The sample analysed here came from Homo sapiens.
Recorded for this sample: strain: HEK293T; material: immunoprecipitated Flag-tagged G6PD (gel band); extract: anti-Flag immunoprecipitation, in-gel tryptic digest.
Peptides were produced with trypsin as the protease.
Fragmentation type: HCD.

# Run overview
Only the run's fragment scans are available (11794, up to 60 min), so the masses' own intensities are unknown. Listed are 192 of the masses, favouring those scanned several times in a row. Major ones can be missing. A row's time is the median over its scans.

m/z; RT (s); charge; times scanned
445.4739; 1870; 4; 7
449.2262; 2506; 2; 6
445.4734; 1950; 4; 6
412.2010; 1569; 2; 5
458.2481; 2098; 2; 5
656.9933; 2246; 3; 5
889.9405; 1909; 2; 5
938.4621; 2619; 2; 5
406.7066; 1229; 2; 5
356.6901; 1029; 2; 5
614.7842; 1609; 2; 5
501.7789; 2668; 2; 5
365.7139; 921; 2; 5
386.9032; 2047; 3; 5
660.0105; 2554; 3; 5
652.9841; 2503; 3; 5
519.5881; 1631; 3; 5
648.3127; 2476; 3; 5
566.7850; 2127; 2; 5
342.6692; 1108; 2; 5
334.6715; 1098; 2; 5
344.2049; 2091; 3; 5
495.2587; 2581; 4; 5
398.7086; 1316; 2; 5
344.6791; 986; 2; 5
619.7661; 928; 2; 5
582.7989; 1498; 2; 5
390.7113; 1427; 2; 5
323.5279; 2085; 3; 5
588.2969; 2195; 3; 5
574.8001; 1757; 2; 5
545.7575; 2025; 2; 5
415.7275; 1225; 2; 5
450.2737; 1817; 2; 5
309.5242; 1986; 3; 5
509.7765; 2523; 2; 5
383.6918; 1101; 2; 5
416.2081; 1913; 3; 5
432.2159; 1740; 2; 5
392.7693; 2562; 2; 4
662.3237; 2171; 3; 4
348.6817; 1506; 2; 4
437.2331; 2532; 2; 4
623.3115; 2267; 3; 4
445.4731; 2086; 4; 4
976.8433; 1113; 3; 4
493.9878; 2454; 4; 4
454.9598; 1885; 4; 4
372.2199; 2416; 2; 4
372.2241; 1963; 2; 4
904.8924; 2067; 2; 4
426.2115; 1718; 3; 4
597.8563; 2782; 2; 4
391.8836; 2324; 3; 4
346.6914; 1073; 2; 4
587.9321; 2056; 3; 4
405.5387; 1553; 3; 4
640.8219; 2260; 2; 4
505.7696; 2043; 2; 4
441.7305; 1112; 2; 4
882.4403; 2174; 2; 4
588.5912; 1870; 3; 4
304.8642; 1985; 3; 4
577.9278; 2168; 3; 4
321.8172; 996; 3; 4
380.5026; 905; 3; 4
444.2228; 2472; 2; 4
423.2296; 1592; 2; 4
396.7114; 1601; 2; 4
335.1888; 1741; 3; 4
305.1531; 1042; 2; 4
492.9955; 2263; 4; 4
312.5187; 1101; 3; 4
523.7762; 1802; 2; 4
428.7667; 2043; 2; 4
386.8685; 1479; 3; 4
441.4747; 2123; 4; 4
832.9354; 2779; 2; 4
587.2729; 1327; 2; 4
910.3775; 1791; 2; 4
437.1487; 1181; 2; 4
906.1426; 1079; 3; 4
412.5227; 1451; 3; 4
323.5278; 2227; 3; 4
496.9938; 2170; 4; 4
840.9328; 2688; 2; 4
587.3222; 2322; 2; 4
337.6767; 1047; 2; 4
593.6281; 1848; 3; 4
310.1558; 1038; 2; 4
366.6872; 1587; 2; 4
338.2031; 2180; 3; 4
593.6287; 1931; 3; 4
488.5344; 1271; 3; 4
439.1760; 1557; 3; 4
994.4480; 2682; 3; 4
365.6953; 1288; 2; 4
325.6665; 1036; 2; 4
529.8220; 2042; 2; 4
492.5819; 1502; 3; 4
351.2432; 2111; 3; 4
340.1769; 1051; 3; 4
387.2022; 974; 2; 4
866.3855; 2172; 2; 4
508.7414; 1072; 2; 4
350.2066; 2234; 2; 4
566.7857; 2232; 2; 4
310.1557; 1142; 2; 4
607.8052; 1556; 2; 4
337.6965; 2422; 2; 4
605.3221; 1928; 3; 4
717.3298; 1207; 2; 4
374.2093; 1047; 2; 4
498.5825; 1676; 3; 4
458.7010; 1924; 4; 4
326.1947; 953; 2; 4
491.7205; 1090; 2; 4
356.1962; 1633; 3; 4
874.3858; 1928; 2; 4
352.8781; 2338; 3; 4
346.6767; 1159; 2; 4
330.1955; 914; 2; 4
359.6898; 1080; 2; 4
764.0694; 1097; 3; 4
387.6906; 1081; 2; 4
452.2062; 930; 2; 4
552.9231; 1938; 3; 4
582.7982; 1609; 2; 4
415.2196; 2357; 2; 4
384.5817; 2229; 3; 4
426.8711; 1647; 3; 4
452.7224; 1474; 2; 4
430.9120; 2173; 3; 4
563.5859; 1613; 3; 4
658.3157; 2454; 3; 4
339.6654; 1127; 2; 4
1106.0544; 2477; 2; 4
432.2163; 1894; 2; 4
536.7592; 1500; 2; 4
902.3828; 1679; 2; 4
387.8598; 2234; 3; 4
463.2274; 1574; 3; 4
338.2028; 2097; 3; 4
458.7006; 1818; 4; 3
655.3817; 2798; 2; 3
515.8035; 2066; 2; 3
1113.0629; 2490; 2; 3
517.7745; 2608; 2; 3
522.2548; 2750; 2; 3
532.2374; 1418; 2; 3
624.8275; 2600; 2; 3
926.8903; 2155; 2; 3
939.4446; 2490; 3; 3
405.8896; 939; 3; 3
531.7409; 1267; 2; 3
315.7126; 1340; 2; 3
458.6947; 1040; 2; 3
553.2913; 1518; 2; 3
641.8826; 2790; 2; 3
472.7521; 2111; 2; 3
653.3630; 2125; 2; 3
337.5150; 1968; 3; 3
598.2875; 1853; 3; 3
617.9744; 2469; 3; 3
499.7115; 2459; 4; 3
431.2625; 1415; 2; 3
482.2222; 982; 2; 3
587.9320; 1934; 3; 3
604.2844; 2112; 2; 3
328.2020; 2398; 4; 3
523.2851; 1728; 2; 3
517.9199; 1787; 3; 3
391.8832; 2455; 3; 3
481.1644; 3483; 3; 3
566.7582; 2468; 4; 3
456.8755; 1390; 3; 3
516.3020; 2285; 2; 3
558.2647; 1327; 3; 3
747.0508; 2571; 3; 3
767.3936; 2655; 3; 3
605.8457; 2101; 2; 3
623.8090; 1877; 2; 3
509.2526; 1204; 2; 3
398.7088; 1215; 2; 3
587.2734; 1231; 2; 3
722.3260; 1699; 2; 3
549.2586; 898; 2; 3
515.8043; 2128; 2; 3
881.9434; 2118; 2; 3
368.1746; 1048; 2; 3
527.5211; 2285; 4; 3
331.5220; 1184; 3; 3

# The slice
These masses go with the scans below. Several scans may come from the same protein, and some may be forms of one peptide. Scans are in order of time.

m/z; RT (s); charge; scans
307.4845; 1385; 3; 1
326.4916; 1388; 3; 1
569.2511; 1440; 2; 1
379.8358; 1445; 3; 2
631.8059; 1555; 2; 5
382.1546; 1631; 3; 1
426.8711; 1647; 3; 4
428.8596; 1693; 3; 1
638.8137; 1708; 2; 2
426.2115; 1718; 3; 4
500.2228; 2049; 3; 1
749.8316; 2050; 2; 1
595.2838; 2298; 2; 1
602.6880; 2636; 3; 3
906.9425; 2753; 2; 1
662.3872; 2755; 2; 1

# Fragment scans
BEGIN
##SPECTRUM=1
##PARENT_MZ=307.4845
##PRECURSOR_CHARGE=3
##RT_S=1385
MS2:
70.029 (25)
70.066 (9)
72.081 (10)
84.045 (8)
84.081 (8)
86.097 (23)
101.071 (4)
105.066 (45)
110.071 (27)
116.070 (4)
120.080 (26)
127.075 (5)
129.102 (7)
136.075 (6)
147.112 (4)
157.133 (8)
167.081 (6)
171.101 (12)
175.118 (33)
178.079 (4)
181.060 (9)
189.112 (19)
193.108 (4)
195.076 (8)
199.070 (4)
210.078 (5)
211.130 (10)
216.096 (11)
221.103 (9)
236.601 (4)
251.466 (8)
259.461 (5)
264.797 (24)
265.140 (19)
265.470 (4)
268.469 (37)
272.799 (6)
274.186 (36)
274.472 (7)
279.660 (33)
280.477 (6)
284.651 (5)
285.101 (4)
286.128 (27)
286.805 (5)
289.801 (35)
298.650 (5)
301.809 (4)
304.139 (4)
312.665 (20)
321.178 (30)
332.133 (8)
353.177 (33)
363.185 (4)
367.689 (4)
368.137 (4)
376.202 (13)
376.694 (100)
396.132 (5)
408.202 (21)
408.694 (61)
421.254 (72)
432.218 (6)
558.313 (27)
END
Identified fragments:
mz,ion
421.254,y3+
408.694,y6-NH3++
274.186,y2+
279.660,y4++
175.118,y1+
353.177,y5++
321.178,y5-CH4SO++
558.313,y4+
110.071,imm. H
120.080,imm. F
216.096,b2+
211.130,y3++
72.081,imm. V
84.045,imm. Q-NH3
301.809,parent-NH3+++
199.070,b2-NH3+
101.071,imm. Q
Possible identities:
1) SQM[Oxidation]HFVR - very strong
Protein: Glucose-6-phosphate 1-dehydrogenase (G6PD, P11413)

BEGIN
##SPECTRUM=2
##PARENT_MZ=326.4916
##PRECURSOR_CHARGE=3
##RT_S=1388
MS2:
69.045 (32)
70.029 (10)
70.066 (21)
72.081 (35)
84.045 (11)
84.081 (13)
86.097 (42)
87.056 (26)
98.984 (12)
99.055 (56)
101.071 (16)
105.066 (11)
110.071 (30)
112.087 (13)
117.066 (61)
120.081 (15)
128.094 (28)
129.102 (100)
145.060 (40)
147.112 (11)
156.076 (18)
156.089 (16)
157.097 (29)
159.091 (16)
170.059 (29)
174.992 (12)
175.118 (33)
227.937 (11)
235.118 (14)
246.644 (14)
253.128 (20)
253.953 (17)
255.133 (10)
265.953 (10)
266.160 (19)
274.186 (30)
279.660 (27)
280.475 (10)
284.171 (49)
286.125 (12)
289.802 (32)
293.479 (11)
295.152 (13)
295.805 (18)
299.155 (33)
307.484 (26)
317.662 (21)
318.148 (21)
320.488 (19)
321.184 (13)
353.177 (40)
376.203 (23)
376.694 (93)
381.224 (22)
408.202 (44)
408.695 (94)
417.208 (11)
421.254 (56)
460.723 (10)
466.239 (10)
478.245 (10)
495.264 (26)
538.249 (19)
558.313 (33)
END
Against scan 1, the neutral mass is about 57.02 Da heavier. Shared peaks include that scan's y1+, y2+, y3+, y4+, y4++ and y5++.
Identified fragments:
mz,ion
408.695,y6-NH3++
117.066,a2+
421.254,y3+
145.060,b2+
353.177,y5++
72.081,imm. V
175.118,y1+
558.313,y4+
110.071,imm. H
274.186,y2+
279.660,y4++
307.484,y7+++
320.488,parent-H2O+++
101.071,imm. Q
120.081,imm. F
112.087,imm. R-NH3
84.045,imm. Q-NH3
417.208,y6++
460.723,y7++
Possible identities:
1) GSQM[Oxidation]HFVR - very strong
Protein: Glucose-6-phosphate 1-dehydrogenase (G6PD, P11413)

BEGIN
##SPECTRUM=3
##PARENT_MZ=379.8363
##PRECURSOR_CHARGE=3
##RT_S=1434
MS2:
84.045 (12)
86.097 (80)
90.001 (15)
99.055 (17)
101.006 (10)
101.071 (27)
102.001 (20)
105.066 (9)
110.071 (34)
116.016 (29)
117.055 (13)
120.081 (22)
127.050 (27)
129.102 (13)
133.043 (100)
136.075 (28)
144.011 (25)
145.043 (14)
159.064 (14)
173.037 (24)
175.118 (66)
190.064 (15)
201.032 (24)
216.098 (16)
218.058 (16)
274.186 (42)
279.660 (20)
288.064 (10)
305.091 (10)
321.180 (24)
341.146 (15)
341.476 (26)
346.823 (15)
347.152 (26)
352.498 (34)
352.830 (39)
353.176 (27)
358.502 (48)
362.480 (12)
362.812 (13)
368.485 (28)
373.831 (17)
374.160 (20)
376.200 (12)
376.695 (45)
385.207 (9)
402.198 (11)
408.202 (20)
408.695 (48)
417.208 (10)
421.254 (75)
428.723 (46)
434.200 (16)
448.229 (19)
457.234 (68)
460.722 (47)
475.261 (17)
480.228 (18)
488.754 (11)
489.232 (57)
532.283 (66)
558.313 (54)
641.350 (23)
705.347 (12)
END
Compared with scan 2, this peptide measures about 160.03 Da heavier. Recurring here: scan 2's y1+, y2+, y3+, y4+, y4++, y5++, y6++ and y7++. Shifted by that mass: that scan's b2+ to 305.091 (b3+ here).
Identified fragments:
mz,ion
133.043,a1+
421.254,y3+
457.234,y8-CH4SO++
175.118,y1+
489.232,y8++
558.313,y4+
408.695,y6-NH3++
358.502,parent-CH4SO+++
460.722,y7++
428.723,y7-CH4SO++
274.186,y2+
110.071,imm. H
353.176,y5++
101.071,imm. Q
321.180,y5-CH4SO++
641.350,y5-CH4SO+
120.081,imm. F
279.660,y4++
374.160,parent-NH3+++
480.228,y8-H2O++
373.831,parent-H2O+++
218.058,b2+
190.064,a2+
84.045,imm. Q-NH3
705.347,y5+
417.208,y6++
305.091,b3+
385.207,y6-CH4SO++
Possible identities:
1) C[Carbamidomethyl]GSQM[Oxidation]HFVR - very strong
Protein: Glucose-6-phosphate 1-dehydrogenase (G6PD, P11413)

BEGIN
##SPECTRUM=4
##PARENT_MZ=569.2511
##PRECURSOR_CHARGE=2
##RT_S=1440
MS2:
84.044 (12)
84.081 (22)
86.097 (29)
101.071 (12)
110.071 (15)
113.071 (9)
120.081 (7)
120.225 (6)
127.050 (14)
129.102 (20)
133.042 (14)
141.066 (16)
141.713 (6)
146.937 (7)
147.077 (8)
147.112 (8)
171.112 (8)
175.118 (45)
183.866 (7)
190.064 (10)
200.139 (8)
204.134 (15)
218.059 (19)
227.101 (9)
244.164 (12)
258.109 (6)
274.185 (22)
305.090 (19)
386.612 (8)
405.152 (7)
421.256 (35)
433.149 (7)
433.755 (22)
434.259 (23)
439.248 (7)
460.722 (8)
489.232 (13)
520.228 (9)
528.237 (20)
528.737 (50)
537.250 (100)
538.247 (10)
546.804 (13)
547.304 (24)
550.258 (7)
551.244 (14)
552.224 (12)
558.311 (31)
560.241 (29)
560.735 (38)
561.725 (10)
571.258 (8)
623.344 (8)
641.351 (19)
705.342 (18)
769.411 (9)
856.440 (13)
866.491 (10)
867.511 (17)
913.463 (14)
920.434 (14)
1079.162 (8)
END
Same neutral mass as scan 3, in a different charge state and at about the same time. The peaks in common include that scan's b3+, y1+, y2+, y3+, y4+, y5+, y7++ and y8++.
Identified fragments:
mz,ion
537.250,parent-CH4SO++
175.118,y1+
560.735,parent-NH3++
421.256,y3+
558.311,y4+
560.241,parent-H2O++
274.185,y2+
218.059,b2+
641.351,y5-CH4SO+
305.090,b3+
705.342,y5+
110.071,imm. H
913.463,y8-CH4SO+
920.434,y7+
133.042,a1+
856.440,y7-CH4SO+
489.232,y8++
101.071,imm. Q
84.044,imm. Q-NH3
190.064,a2+
769.411,y6-CH4SO+
460.722,y7++
120.081,imm. F
433.149,b4+
405.152,a4+
Possible identities:
1) C[Carbamidomethyl]GSQM[Oxidation]HFVR - very strong
Protein: Glucose-6-phosphate 1-dehydrogenase (G6PD, P11413)

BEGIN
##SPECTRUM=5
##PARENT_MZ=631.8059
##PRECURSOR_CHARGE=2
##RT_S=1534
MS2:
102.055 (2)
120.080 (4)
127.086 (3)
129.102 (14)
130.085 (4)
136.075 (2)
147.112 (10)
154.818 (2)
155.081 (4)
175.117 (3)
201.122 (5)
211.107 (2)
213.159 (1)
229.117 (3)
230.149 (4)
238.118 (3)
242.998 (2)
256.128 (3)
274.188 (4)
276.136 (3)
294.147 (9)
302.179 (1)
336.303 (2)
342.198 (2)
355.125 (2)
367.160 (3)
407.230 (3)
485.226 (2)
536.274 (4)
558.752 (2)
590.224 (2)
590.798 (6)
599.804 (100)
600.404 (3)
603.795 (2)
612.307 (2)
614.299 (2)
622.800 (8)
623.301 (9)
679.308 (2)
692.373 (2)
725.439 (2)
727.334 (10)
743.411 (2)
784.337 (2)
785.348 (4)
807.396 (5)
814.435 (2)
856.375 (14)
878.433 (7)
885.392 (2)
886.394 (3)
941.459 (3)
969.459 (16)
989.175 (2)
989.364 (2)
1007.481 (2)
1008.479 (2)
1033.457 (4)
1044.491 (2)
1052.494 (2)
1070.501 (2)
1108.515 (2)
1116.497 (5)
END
Identified fragments:
mz,ion
599.804,parent-CH4SO++
969.459,b9+
129.102,y1-H2O+
856.375,b8+
727.334,b7+
147.112,y1+
623.301,parent-H2O++ M+1
294.147,y2+
622.800,parent-H2O++
1116.497,b10+
536.274,y4+
230.149,y2-CH4SO+
130.085,y1-NH3+
276.136,y2-H2O+
256.128,internal GPT
238.118,internal GPT-H2O
407.230,y3+
941.459,a9+
102.055,imm. E
1052.494,b10-CH4SO+
612.307,b6+
558.752,b10++
Possible identities:
1) RGPTEADELM[Oxidation]K - very strong
Protein: Glucose-6-phosphate 1-dehydrogenase (G6PD, P11413)

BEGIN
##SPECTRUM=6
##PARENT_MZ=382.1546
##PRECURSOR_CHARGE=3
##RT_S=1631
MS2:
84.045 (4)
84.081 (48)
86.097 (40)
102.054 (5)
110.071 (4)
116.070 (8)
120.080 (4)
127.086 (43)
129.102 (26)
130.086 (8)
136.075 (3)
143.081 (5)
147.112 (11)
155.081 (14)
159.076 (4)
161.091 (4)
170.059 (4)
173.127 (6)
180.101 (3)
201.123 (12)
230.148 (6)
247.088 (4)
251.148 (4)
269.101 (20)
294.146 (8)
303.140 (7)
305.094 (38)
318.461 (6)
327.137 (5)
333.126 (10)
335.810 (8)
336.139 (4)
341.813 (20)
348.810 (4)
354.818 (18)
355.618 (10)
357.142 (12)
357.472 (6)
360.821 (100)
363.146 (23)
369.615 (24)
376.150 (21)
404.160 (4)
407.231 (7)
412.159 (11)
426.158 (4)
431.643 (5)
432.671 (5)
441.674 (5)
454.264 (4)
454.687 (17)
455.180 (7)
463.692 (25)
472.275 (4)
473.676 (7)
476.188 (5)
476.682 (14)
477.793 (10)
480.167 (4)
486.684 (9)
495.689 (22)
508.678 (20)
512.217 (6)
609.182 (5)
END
Compared with scan 5, the neutral mass is about 118.16 Da lighter. Shared peaks include that scan's y1+, y2+ and y3+. Shifted by that mass: that scan's b7+ to 609.182 (b6+ here).
Identified fragments:
mz,ion
360.821,parent-CH4SO+++
84.081,imm. K-NH3
127.086,a2+
86.097,imm. L/I
129.102,y1-H2O+
463.692,y8-CH4SO++
363.146,y9+++
495.689,y8++
376.150,parent-H2O+++
155.081,b2+
147.112,y1+
486.684,y8-H2O++
130.086,y1-NH3+
294.146,y2+
407.231,y3+
230.148,y2-CH4SO+
102.054,imm. E
609.182,b6+
472.275,y4-CH4SO+
84.045,imm. E-H2O
Possible identities:
1) GPTEADELM[Oxidation]K and a calcium ion in place of two protons (+37.947 Da), position not fixed by the fragments - weak
Protein: Glucose-6-phosphate 1-dehydrogenase (G6PD, P11413), if the peptide is right

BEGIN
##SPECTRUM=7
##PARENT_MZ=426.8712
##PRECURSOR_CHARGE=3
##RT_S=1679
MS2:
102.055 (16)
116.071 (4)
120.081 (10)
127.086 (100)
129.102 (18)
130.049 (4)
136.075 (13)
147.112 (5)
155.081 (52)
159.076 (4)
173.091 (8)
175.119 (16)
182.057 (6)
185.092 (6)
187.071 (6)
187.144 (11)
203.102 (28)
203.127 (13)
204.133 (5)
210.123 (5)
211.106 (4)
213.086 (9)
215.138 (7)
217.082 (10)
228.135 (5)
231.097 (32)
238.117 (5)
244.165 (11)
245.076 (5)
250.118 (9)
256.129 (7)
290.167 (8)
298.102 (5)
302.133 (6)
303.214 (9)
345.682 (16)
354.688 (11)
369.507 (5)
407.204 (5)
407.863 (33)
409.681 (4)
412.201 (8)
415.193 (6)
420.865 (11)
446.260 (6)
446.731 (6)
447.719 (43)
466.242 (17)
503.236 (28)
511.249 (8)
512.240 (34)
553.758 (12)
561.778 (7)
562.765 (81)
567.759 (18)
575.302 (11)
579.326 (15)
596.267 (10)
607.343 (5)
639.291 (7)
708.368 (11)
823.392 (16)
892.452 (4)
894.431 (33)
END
Identified fragments:
mz,ion
127.086,a2+
562.765,y9++
155.081,b2+
447.719,y7++
512.240,y8++
894.431,y7+
407.863,y10+++
231.097,internal TE
503.236,y8-H2O++
203.102,internal TE-CO
466.242,y3+
175.119,y1+
823.392,y6+
345.682,y5-H2O++
102.055,imm. E
579.326,y4+
553.758,y9-H2O++
708.368,y5+
420.865,parent-H2O+++
354.688,y5++
217.082,internal DE-CO
213.086,internal TE-H2O
303.214,y2+
290.167,y4++
412.201,y6++
256.129,b3+
187.071,internal AD
302.133,internal TEA
245.076,internal DE
238.117,b3-H2O+
228.135,a3+
159.076,internal AD-CO
Possible identities:
1) GPTEADELM[Dioxidation]KR - strong
Protein: Glucose-6-phosphate 1-dehydrogenase (G6PD, P11413)

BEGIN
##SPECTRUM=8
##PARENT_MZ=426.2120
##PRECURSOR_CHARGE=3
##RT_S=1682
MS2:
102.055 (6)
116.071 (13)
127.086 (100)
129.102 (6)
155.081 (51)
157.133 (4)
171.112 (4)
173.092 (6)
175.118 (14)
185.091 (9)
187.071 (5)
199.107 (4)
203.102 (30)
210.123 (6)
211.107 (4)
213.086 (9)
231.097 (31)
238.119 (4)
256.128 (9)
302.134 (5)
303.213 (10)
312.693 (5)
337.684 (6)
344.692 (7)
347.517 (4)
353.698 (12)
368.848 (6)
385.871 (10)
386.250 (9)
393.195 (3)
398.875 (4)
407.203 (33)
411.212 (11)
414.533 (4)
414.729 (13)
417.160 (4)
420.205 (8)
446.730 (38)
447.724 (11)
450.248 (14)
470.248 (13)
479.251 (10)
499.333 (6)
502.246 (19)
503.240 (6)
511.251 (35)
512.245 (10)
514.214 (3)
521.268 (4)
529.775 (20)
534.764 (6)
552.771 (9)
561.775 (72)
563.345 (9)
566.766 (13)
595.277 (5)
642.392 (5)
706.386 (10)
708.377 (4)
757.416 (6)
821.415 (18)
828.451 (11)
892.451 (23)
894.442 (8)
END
Relative to scan 7, the neutral mass is about 1.98 Da lighter. Recurring here: that scan's b2+, b3+, y1+ and y2+. Moved by the same mass, divided by the ion's charge: that scan's y5+ to 706.386, y5++ to 353.698, y6+ to 821.415, y6++ to 411.212, y7+ to 892.451.
Identified fragments:
mz,ion
127.086,a2+
561.775,y9++
155.081,b2+
446.730,y7++
511.251,y8++
407.203,y10+++
231.097,internal TE
203.102,internal TE-CO
892.451,y7+
529.775,y9-CH4SO++
502.246,y8-H2O++
821.415,y6+
450.248,y3+
175.118,y1+
414.729,y7-CH4SO++
353.698,y5++
828.451,y7-CH4SO+
411.212,y6++
706.386,y5+
303.213,y2+
479.251,y8-CH4SO++
552.771,y9-H2O++
386.250,y3-CH4SO+
256.128,b3+
213.086,internal TE-H2O
420.205,parent-H2O+++
344.692,y5-H2O++
102.055,imm. E
499.333,y4-CH4SO+
757.416,y6-CH4SO+
642.392,y5-CH4SO+
302.134,internal TEA
187.071,internal AD
238.119,b3-H2O+
171.112,internal PT-CO
199.107,internal PT
417.160,internal TEAD
514.214,internal PTEAD
Possible identities:
1) GPTEADE[Methyl]LM[Oxidation]KR - strong
Protein: Glucose-6-phosphate 1-dehydrogenase (G6PD, P11413)

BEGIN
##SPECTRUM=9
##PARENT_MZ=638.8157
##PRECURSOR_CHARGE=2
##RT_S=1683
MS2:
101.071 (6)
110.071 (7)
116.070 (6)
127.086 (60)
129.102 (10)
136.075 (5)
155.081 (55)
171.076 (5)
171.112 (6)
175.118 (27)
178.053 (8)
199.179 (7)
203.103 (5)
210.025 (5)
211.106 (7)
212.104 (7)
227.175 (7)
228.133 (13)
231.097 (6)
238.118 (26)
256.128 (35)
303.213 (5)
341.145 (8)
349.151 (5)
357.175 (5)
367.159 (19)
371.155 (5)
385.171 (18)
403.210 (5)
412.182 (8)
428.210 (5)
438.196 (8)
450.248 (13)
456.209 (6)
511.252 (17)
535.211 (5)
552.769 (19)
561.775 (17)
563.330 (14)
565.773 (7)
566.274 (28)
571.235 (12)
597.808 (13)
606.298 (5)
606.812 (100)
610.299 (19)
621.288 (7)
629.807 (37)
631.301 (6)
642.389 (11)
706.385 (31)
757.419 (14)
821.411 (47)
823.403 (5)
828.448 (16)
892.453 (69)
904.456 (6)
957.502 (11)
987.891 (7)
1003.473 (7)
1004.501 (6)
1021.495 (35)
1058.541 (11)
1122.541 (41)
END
The same neutral mass as scan 8, in a different charge state and at about the same time. Shared peaks include that scan's y1+, y2+, y3+, y5+, y6+, y7+, y8++ and y9++.
Identified fragments:
mz,ion
606.812,parent-CH4SO++
892.453,y7+
127.086,a2+
155.081,b2+
821.411,y6+
1122.541,y9+
629.807,parent-H2O++
256.128,b3+
1021.495,y8+
706.385,y5+
175.118,y1+
238.118,b3-H2O+
610.299,y10++
367.159,b4-H2O+
552.769,y9-H2O++
385.171,b4+
511.252,y8++
561.775,y9++
757.419,y6-CH4SO+
563.330,y4+
450.248,y3+
228.133,a3+
571.235,b6+
1058.541,y9-CH4SO+
957.502,y8-CH4SO+
642.389,y5-CH4SO+
438.196,b5-H2O+
231.097,internal TE
456.209,b5+
428.210,a5+
357.175,a4+
203.103,internal TE-CO
303.213,y2+
Possible identities:
1) GPTEADE[Methyl]LM[Oxidation]KR - strong
Protein: Glucose-6-phosphate 1-dehydrogenase (G6PD, P11413)

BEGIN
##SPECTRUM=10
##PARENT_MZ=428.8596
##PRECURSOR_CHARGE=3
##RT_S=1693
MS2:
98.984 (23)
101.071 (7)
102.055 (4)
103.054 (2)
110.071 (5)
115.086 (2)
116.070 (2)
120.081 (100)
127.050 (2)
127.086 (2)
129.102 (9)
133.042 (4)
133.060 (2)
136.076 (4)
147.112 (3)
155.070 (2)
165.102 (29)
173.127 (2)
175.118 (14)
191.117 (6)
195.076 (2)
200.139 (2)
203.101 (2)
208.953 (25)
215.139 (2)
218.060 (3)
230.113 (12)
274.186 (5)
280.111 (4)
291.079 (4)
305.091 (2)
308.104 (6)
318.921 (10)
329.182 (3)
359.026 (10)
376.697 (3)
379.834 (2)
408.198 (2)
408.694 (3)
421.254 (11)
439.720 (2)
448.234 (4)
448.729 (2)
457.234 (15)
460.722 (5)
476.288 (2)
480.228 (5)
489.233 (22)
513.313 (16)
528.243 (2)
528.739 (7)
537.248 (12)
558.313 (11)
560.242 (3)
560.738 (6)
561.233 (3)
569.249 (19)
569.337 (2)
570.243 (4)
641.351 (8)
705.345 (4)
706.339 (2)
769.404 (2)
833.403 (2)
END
Relative to scan 4, this peptide measures about 147.07 Da heavier. Shared peaks include that scan's y1+, y2+, y3+, y4+, y5+, y7++ and y8++.
Identified fragments:
mz,ion
120.081,imm. F
489.233,y8++
569.249,y9++
457.234,y8-CH4SO++
175.118,y1+
537.248,y9-CH4SO++
558.313,y4+
421.254,y3+
641.351,y5-CH4SO+
101.071,imm. Q
560.738,y9-NH3++
308.104,b2+
274.186,y2+
480.228,y8-H2O++
110.071,imm. H
460.722,y7++
280.111,a2+
133.042,imm. C(cam)
705.345,y5+
218.060,internal C[Carbamidomethyl]G
408.694,y6-NH3++
560.242,y9-H2O++
833.403,y6+
305.091,internal C[Carbamidomethyl]GS
379.834,y9+++
769.404,y6-CH4SO+
Possible identities:
1) FC[Carbamidomethyl]GSQM[Oxidation]HFVR - very strong
Protein: Glucose-6-phosphate 1-dehydrogenase (G6PD, P11413)

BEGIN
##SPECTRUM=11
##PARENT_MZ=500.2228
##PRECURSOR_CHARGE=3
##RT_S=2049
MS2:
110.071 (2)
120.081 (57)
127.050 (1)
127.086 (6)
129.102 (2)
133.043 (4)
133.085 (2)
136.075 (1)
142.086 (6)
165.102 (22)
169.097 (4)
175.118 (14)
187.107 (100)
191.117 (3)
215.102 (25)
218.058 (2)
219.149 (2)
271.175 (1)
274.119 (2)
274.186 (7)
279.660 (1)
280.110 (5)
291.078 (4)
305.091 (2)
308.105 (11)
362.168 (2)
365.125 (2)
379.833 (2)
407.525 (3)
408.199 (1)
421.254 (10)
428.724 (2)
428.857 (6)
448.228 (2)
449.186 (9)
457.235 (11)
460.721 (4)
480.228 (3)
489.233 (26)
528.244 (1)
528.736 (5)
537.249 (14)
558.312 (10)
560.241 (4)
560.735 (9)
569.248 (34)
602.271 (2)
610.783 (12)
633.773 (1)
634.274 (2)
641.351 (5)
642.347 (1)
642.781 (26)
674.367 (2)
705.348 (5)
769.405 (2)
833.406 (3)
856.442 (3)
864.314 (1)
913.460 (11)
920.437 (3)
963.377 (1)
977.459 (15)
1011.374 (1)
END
Compared with scan 10, the neutral mass is about 214.09 Da heavier. The peaks in common include scan 10's y3+, y4+, y5+, y6+, y7++, y8++, y9++ and y9+++.
Identified fragments:
mz,ion
187.107,a2+
120.081,imm. F
569.248,y9++
489.233,y8++
642.781,y10++
215.102,b2+
977.459,y8+
537.249,y9-CH4SO++
175.118,y1+
610.783,y10-CH4SO++
308.105,internal FC[Carbamidomethyl]
913.460,y8-CH4SO+
457.235,y8-CH4SO++
558.312,y4+
421.254,y3+
560.735,y9-NH3++
274.186,y2+
428.857,y10+++
280.110,internal FC[Carbamidomethyl]-CO
641.351,y5-CH4SO+
705.348,y5+
133.043,imm. C(cam)
560.241,y9-H2O++
460.721,y7++
480.228,y8-H2O++
833.406,y6+
920.437,y7+
856.442,y7-CH4SO+
305.091,internal C[Carbamidomethyl]GS
110.071,imm. H
218.058,internal C[Carbamidomethyl]G
379.833,y9+++
634.274,y10-NH3++
362.168,b3+
769.405,y6-CH4SO+
428.724,y7-CH4SO++
365.125,internal FC[Carbamidomethyl]G
633.773,y10-H2O++
279.660,y4++
Possible identities:
1) DVFC[Carbamidomethyl]GSQM[Oxidation]HFVR - very strong
Protein: Glucose-6-phosphate 1-dehydrogenase (G6PD, P11413)

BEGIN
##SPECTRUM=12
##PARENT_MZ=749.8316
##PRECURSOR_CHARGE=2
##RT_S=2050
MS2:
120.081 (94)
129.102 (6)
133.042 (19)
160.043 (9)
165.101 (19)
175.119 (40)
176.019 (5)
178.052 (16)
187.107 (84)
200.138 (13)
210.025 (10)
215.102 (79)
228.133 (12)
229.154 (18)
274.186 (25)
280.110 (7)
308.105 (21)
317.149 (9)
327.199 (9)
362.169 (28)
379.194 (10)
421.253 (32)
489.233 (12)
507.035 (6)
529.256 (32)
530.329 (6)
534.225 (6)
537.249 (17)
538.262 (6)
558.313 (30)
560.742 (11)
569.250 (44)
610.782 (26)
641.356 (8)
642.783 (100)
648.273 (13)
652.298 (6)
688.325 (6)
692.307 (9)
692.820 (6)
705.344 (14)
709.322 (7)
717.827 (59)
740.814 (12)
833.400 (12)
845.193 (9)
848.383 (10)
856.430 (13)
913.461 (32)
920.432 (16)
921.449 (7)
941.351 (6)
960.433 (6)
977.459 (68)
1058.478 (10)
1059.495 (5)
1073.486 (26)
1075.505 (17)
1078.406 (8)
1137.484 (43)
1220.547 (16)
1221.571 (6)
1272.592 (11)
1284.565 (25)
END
Same neutral mass as scan 11, in a different charge state and at about the same time. Shared peaks include scan 11's y4+, y5+, y6+, y7+, y8+, y8++, y9++ and y10++.
Identified fragments:
mz,ion
642.783,y10++
120.081,imm. F
187.107,a2+
215.102,b2+
977.459,y8+
717.827,parent-CH4SO++
569.250,y9++
1137.484,y9+
175.119,y1+
421.253,y3+
913.461,y8-CH4SO+
558.313,y4+
362.169,b3+
610.782,y10-CH4SO++
1073.486,y9-CH4SO+
1284.565,y10+
274.186,y2+
308.105,internal FC[Carbamidomethyl]
133.042,imm. C(cam)
537.249,y9-CH4SO++
920.432,y7+
705.344,y5+
740.814,parent-H2O++
833.400,y6+
489.233,y8++
560.742,y9-NH3++
692.307,y11++
1078.406,b9+
280.110,internal FC[Carbamidomethyl]-CO
960.433,y8-NH3+
941.351,b8+
688.325,y5-NH3+
Possible identities:
1) DVFC[Carbamidomethyl]GSQM[Oxidation]HFVR - very strong
Protein: Glucose-6-phosphate 1-dehydrogenase (G6PD, P11413)

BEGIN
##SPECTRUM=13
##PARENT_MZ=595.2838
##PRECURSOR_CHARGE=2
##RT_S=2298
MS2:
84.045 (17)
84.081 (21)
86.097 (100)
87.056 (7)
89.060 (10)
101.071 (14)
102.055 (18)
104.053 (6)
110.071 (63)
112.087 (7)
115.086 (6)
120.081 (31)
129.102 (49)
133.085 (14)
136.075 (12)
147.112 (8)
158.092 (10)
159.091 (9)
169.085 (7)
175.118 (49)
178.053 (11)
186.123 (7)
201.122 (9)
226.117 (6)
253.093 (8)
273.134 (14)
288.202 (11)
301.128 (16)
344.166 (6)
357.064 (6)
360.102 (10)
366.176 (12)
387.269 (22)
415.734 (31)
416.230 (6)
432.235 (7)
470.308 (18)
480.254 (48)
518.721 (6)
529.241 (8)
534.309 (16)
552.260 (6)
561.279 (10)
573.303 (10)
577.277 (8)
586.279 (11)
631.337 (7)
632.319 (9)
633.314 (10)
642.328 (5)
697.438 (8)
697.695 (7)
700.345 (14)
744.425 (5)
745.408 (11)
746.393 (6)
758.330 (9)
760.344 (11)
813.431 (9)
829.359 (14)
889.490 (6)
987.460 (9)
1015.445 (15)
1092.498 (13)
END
Identified fragments:
mz,ion
86.097,imm. L/I
175.118,y1+
480.254,y7++
415.734,y6++
102.055,imm. E
84.045,imm. E-H2O
1015.445,b8+
829.359,b7+
700.345,y5-NH3+
586.279,parent-H2O++
561.279,y4+
158.092,y1-NH3+
360.102,b3+
813.431,y6-NH3+
758.330,b6+
159.091,imm. W
432.235,y3+
112.087,imm. R-NH3
Possible identities:
1) S[Formyl]DELREAWR - weak
2) [Formyl]-SDELREAWR - very weak
Protein: Glucose-6-phosphate 1-dehydrogenase (G6PD, P11413)

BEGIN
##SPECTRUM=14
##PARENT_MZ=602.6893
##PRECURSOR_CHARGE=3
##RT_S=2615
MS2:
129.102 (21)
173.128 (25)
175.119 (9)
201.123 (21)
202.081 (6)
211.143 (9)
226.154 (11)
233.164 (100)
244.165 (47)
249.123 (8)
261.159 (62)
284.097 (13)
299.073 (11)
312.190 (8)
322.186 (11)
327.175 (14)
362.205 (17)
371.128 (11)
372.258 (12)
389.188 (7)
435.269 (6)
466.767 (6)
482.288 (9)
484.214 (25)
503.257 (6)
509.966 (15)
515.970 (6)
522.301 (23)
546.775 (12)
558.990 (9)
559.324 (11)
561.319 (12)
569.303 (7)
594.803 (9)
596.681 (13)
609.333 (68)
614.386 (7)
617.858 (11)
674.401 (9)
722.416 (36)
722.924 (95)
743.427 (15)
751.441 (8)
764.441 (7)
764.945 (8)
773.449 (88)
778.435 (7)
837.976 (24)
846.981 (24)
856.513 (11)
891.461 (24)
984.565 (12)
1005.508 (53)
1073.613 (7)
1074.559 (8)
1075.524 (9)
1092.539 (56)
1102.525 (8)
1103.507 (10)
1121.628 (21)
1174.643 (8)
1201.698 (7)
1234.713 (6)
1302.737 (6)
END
Identified fragments:
mz,ion
233.164,a2+
722.924,y12++
773.449,y13++
261.159,b2+
244.165,y2+
846.981,y14++
837.976,y14-H2O++
129.102,y1-H2O+
1121.628,y9+
362.205,b3+
743.427,y6+
596.681,parent-H2O+++
984.565,y8+
561.319,y9++
372.258,y3+
856.513,y7+
617.858,y10++
226.154,y2-H2O+
674.401,y11++
482.288,y12+++
211.143,internal PL
1174.643,b10-H2O+
312.190,internal TPL
249.123,internal FT
764.945,y13-NH3++
614.386,y5+
764.441,y13-H2O++
1234.713,y10+
466.767,b8-H2O++
515.970,y13+++
Possible identities:
1) IFTPLLHQIELEKPK - very strong
Protein: Glucose-6-phosphate 1-dehydrogenase (G6PD, P11413)

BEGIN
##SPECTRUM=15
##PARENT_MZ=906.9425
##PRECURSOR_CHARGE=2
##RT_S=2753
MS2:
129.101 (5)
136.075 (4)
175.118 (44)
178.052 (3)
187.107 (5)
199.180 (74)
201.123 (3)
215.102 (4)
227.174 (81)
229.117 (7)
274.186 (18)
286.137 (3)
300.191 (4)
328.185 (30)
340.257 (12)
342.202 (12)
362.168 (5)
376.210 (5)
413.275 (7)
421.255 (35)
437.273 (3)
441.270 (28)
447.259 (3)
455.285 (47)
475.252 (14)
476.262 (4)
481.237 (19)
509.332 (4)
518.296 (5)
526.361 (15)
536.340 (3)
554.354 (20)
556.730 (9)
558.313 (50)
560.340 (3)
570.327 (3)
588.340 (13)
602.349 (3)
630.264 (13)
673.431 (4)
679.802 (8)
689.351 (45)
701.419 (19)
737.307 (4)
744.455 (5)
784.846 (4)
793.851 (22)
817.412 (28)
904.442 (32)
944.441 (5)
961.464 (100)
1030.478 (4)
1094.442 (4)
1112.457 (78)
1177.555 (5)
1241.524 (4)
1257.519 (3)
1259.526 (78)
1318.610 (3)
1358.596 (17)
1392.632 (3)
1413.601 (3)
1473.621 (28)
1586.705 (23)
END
Compared with scan 12, the neutral mass is about 314.22 Da heavier. The peaks in common include that scan's y1+, y2+, y3+ and y4+. Shifted by that mass: that scan's b9+ to 1392.632 (b12+ here).
Identified fragments:
mz,ion
961.464,y8+
227.174,b2+
1112.457,y9+
1259.526,y10+
199.180,a2+
558.313,y4+
455.285,b4+
689.351,y5+
175.118,y1+
421.255,y3+
904.442,y7+
328.185,internal LDV
441.270,internal ILDV
1473.621,y12+
817.412,y6+
1586.705,y13+
793.851,y13++
554.354,b5+
481.237,y8++
701.419,b6+
274.186,y2+
1358.596,y11+
526.361,a5+
475.252,internal LDVF
630.264,y10++
340.257,b3+
342.202,internal ILD
556.730,y9++
679.802,y11++
229.117,internal LD
362.168,internal DVF
944.441,y8-NH3+
187.107,internal DV-CO
215.102,internal DV
1241.524,y10-H2O+
1094.442,y9-H2O+
673.431,a6+
784.846,y13-H2O++
737.307,y12++
536.340,b5-H2O+
1392.632,b12+
437.273,b4-H2O+
201.123,internal LD-CO
Possible identities:
1) LILDVFC[Trioxidation]GSQMHFVR - strong
Protein: Glucose-6-phosphate 1-dehydrogenase (G6PD, P11413)

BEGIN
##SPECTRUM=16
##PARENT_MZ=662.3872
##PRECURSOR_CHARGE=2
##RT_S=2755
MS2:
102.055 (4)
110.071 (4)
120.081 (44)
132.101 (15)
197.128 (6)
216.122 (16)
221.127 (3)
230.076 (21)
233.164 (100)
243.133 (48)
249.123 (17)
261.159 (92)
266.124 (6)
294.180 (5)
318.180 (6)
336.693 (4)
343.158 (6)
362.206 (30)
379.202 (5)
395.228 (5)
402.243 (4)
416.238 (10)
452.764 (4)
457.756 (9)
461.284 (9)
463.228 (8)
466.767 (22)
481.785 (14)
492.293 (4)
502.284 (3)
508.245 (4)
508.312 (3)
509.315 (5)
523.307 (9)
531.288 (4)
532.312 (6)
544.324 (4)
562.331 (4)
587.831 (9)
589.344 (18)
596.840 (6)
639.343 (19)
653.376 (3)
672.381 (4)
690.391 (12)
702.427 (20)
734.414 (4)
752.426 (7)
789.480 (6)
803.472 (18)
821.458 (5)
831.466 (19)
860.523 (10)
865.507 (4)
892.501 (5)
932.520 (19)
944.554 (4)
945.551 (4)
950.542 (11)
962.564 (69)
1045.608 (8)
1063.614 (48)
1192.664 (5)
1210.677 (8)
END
Against scan 14, the neutral mass is about 482.29 Da lighter. Recurring here: scan 14's b2+ and b3+. Moved by the same mass, divided by the ion's charge: scan 14's y5+ to 132.101 (y1+ here), y8+ to 502.284 (y4+ here), y9+ to 639.343 (y5+ here), y10+ to 752.426 (y6+ here), y12++ to 481.785 (y8++ here).
Identified fragments:
mz,ion
233.164,a2+
261.159,b2+
962.564,y8+
243.133,y2-H2O+
1063.614,b9+
120.081,imm. F
362.206,b3+
466.767,b8-H2O++
702.427,internal PLLHQI
639.343,y5+
932.520,b8-H2O+
589.344,internal PLLHQ
249.123,internal FT
132.101,y1+
481.785,y8++
950.542,b8+
523.307,b9-H2O++
461.284,internal PLLH
587.831,b10-H2O++
1045.608,b9-H2O+
1210.677,y10+
752.426,y6+
266.124,internal HQ
596.840,b10++
532.312,b9++
1192.664,b10+
110.071,imm. H
865.507,y7+
945.551,y8-H2O+ M+1
102.055,imm. E
492.293,internal LLHQ
508.245,internal HQIE
944.554,y8-H2O+
734.414,y6-H2O+
653.376,parent-H2O++
502.284,y4+
221.127,internal FT-CO
Possible identities:
1) IFTPLLHQIEL - very strong
Protein: Glucose-6-phosphate 1-dehydrogenase (G6PD, P11413)

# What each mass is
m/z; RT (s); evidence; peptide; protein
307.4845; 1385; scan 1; SQM[Oxidation]HFVR; G6PD
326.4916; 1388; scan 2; GSQM[Oxidation]HFVR; G6PD
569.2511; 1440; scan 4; C[Carbamidomethyl]GSQM[Oxidation]HFVR; G6PD
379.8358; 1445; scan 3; C[Carbamidomethyl]GSQM[Oxidation]HFVR; G6PD
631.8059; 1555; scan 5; RGPTEADELM[Oxidation]K; G6PD
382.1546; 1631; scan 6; GPTEADELM[Oxidation]K with a calcium ion in place of two protons (+37.947 Da) (unlocalised) (uncertain); G6PD, if the peptide is right
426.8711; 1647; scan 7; GPTEADELM[Dioxidation]KR; G6PD
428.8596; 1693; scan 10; FC[Carbamidomethyl]GSQM[Oxidation]HFVR; G6PD
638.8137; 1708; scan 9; GPTEADE[Methyl]LM[Oxidation]KR; G6PD
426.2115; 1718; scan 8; GPTEADE[Methyl]LM[Oxidation]KR; G6PD
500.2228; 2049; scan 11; DVFC[Carbamidomethyl]GSQM[Oxidation]HFVR; G6PD
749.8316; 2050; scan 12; DVFC[Carbamidomethyl]GSQM[Oxidation]HFVR; G6PD
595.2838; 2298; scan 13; S[Formyl]DELREAWR (site uncertain); G6PD
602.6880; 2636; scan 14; IFTPLLHQIELEKPK; G6PD
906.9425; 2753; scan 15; LILDVFC[Trioxidation]GSQMHFVR; G6PD
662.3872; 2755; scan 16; IFTPLLHQIEL; G6PD

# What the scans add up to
- Scans 1, 2, 3, 4, 5, 7, 8, 9, 10, 11, 12, 13, 14, 15 and 16: 11 peptides of Glucose-6-phosphate 1-dehydrogenase (G6PD, P11413). These scans cover residues 440-478 and 487-498 of its 515 residues. Scan 6 may belong here too.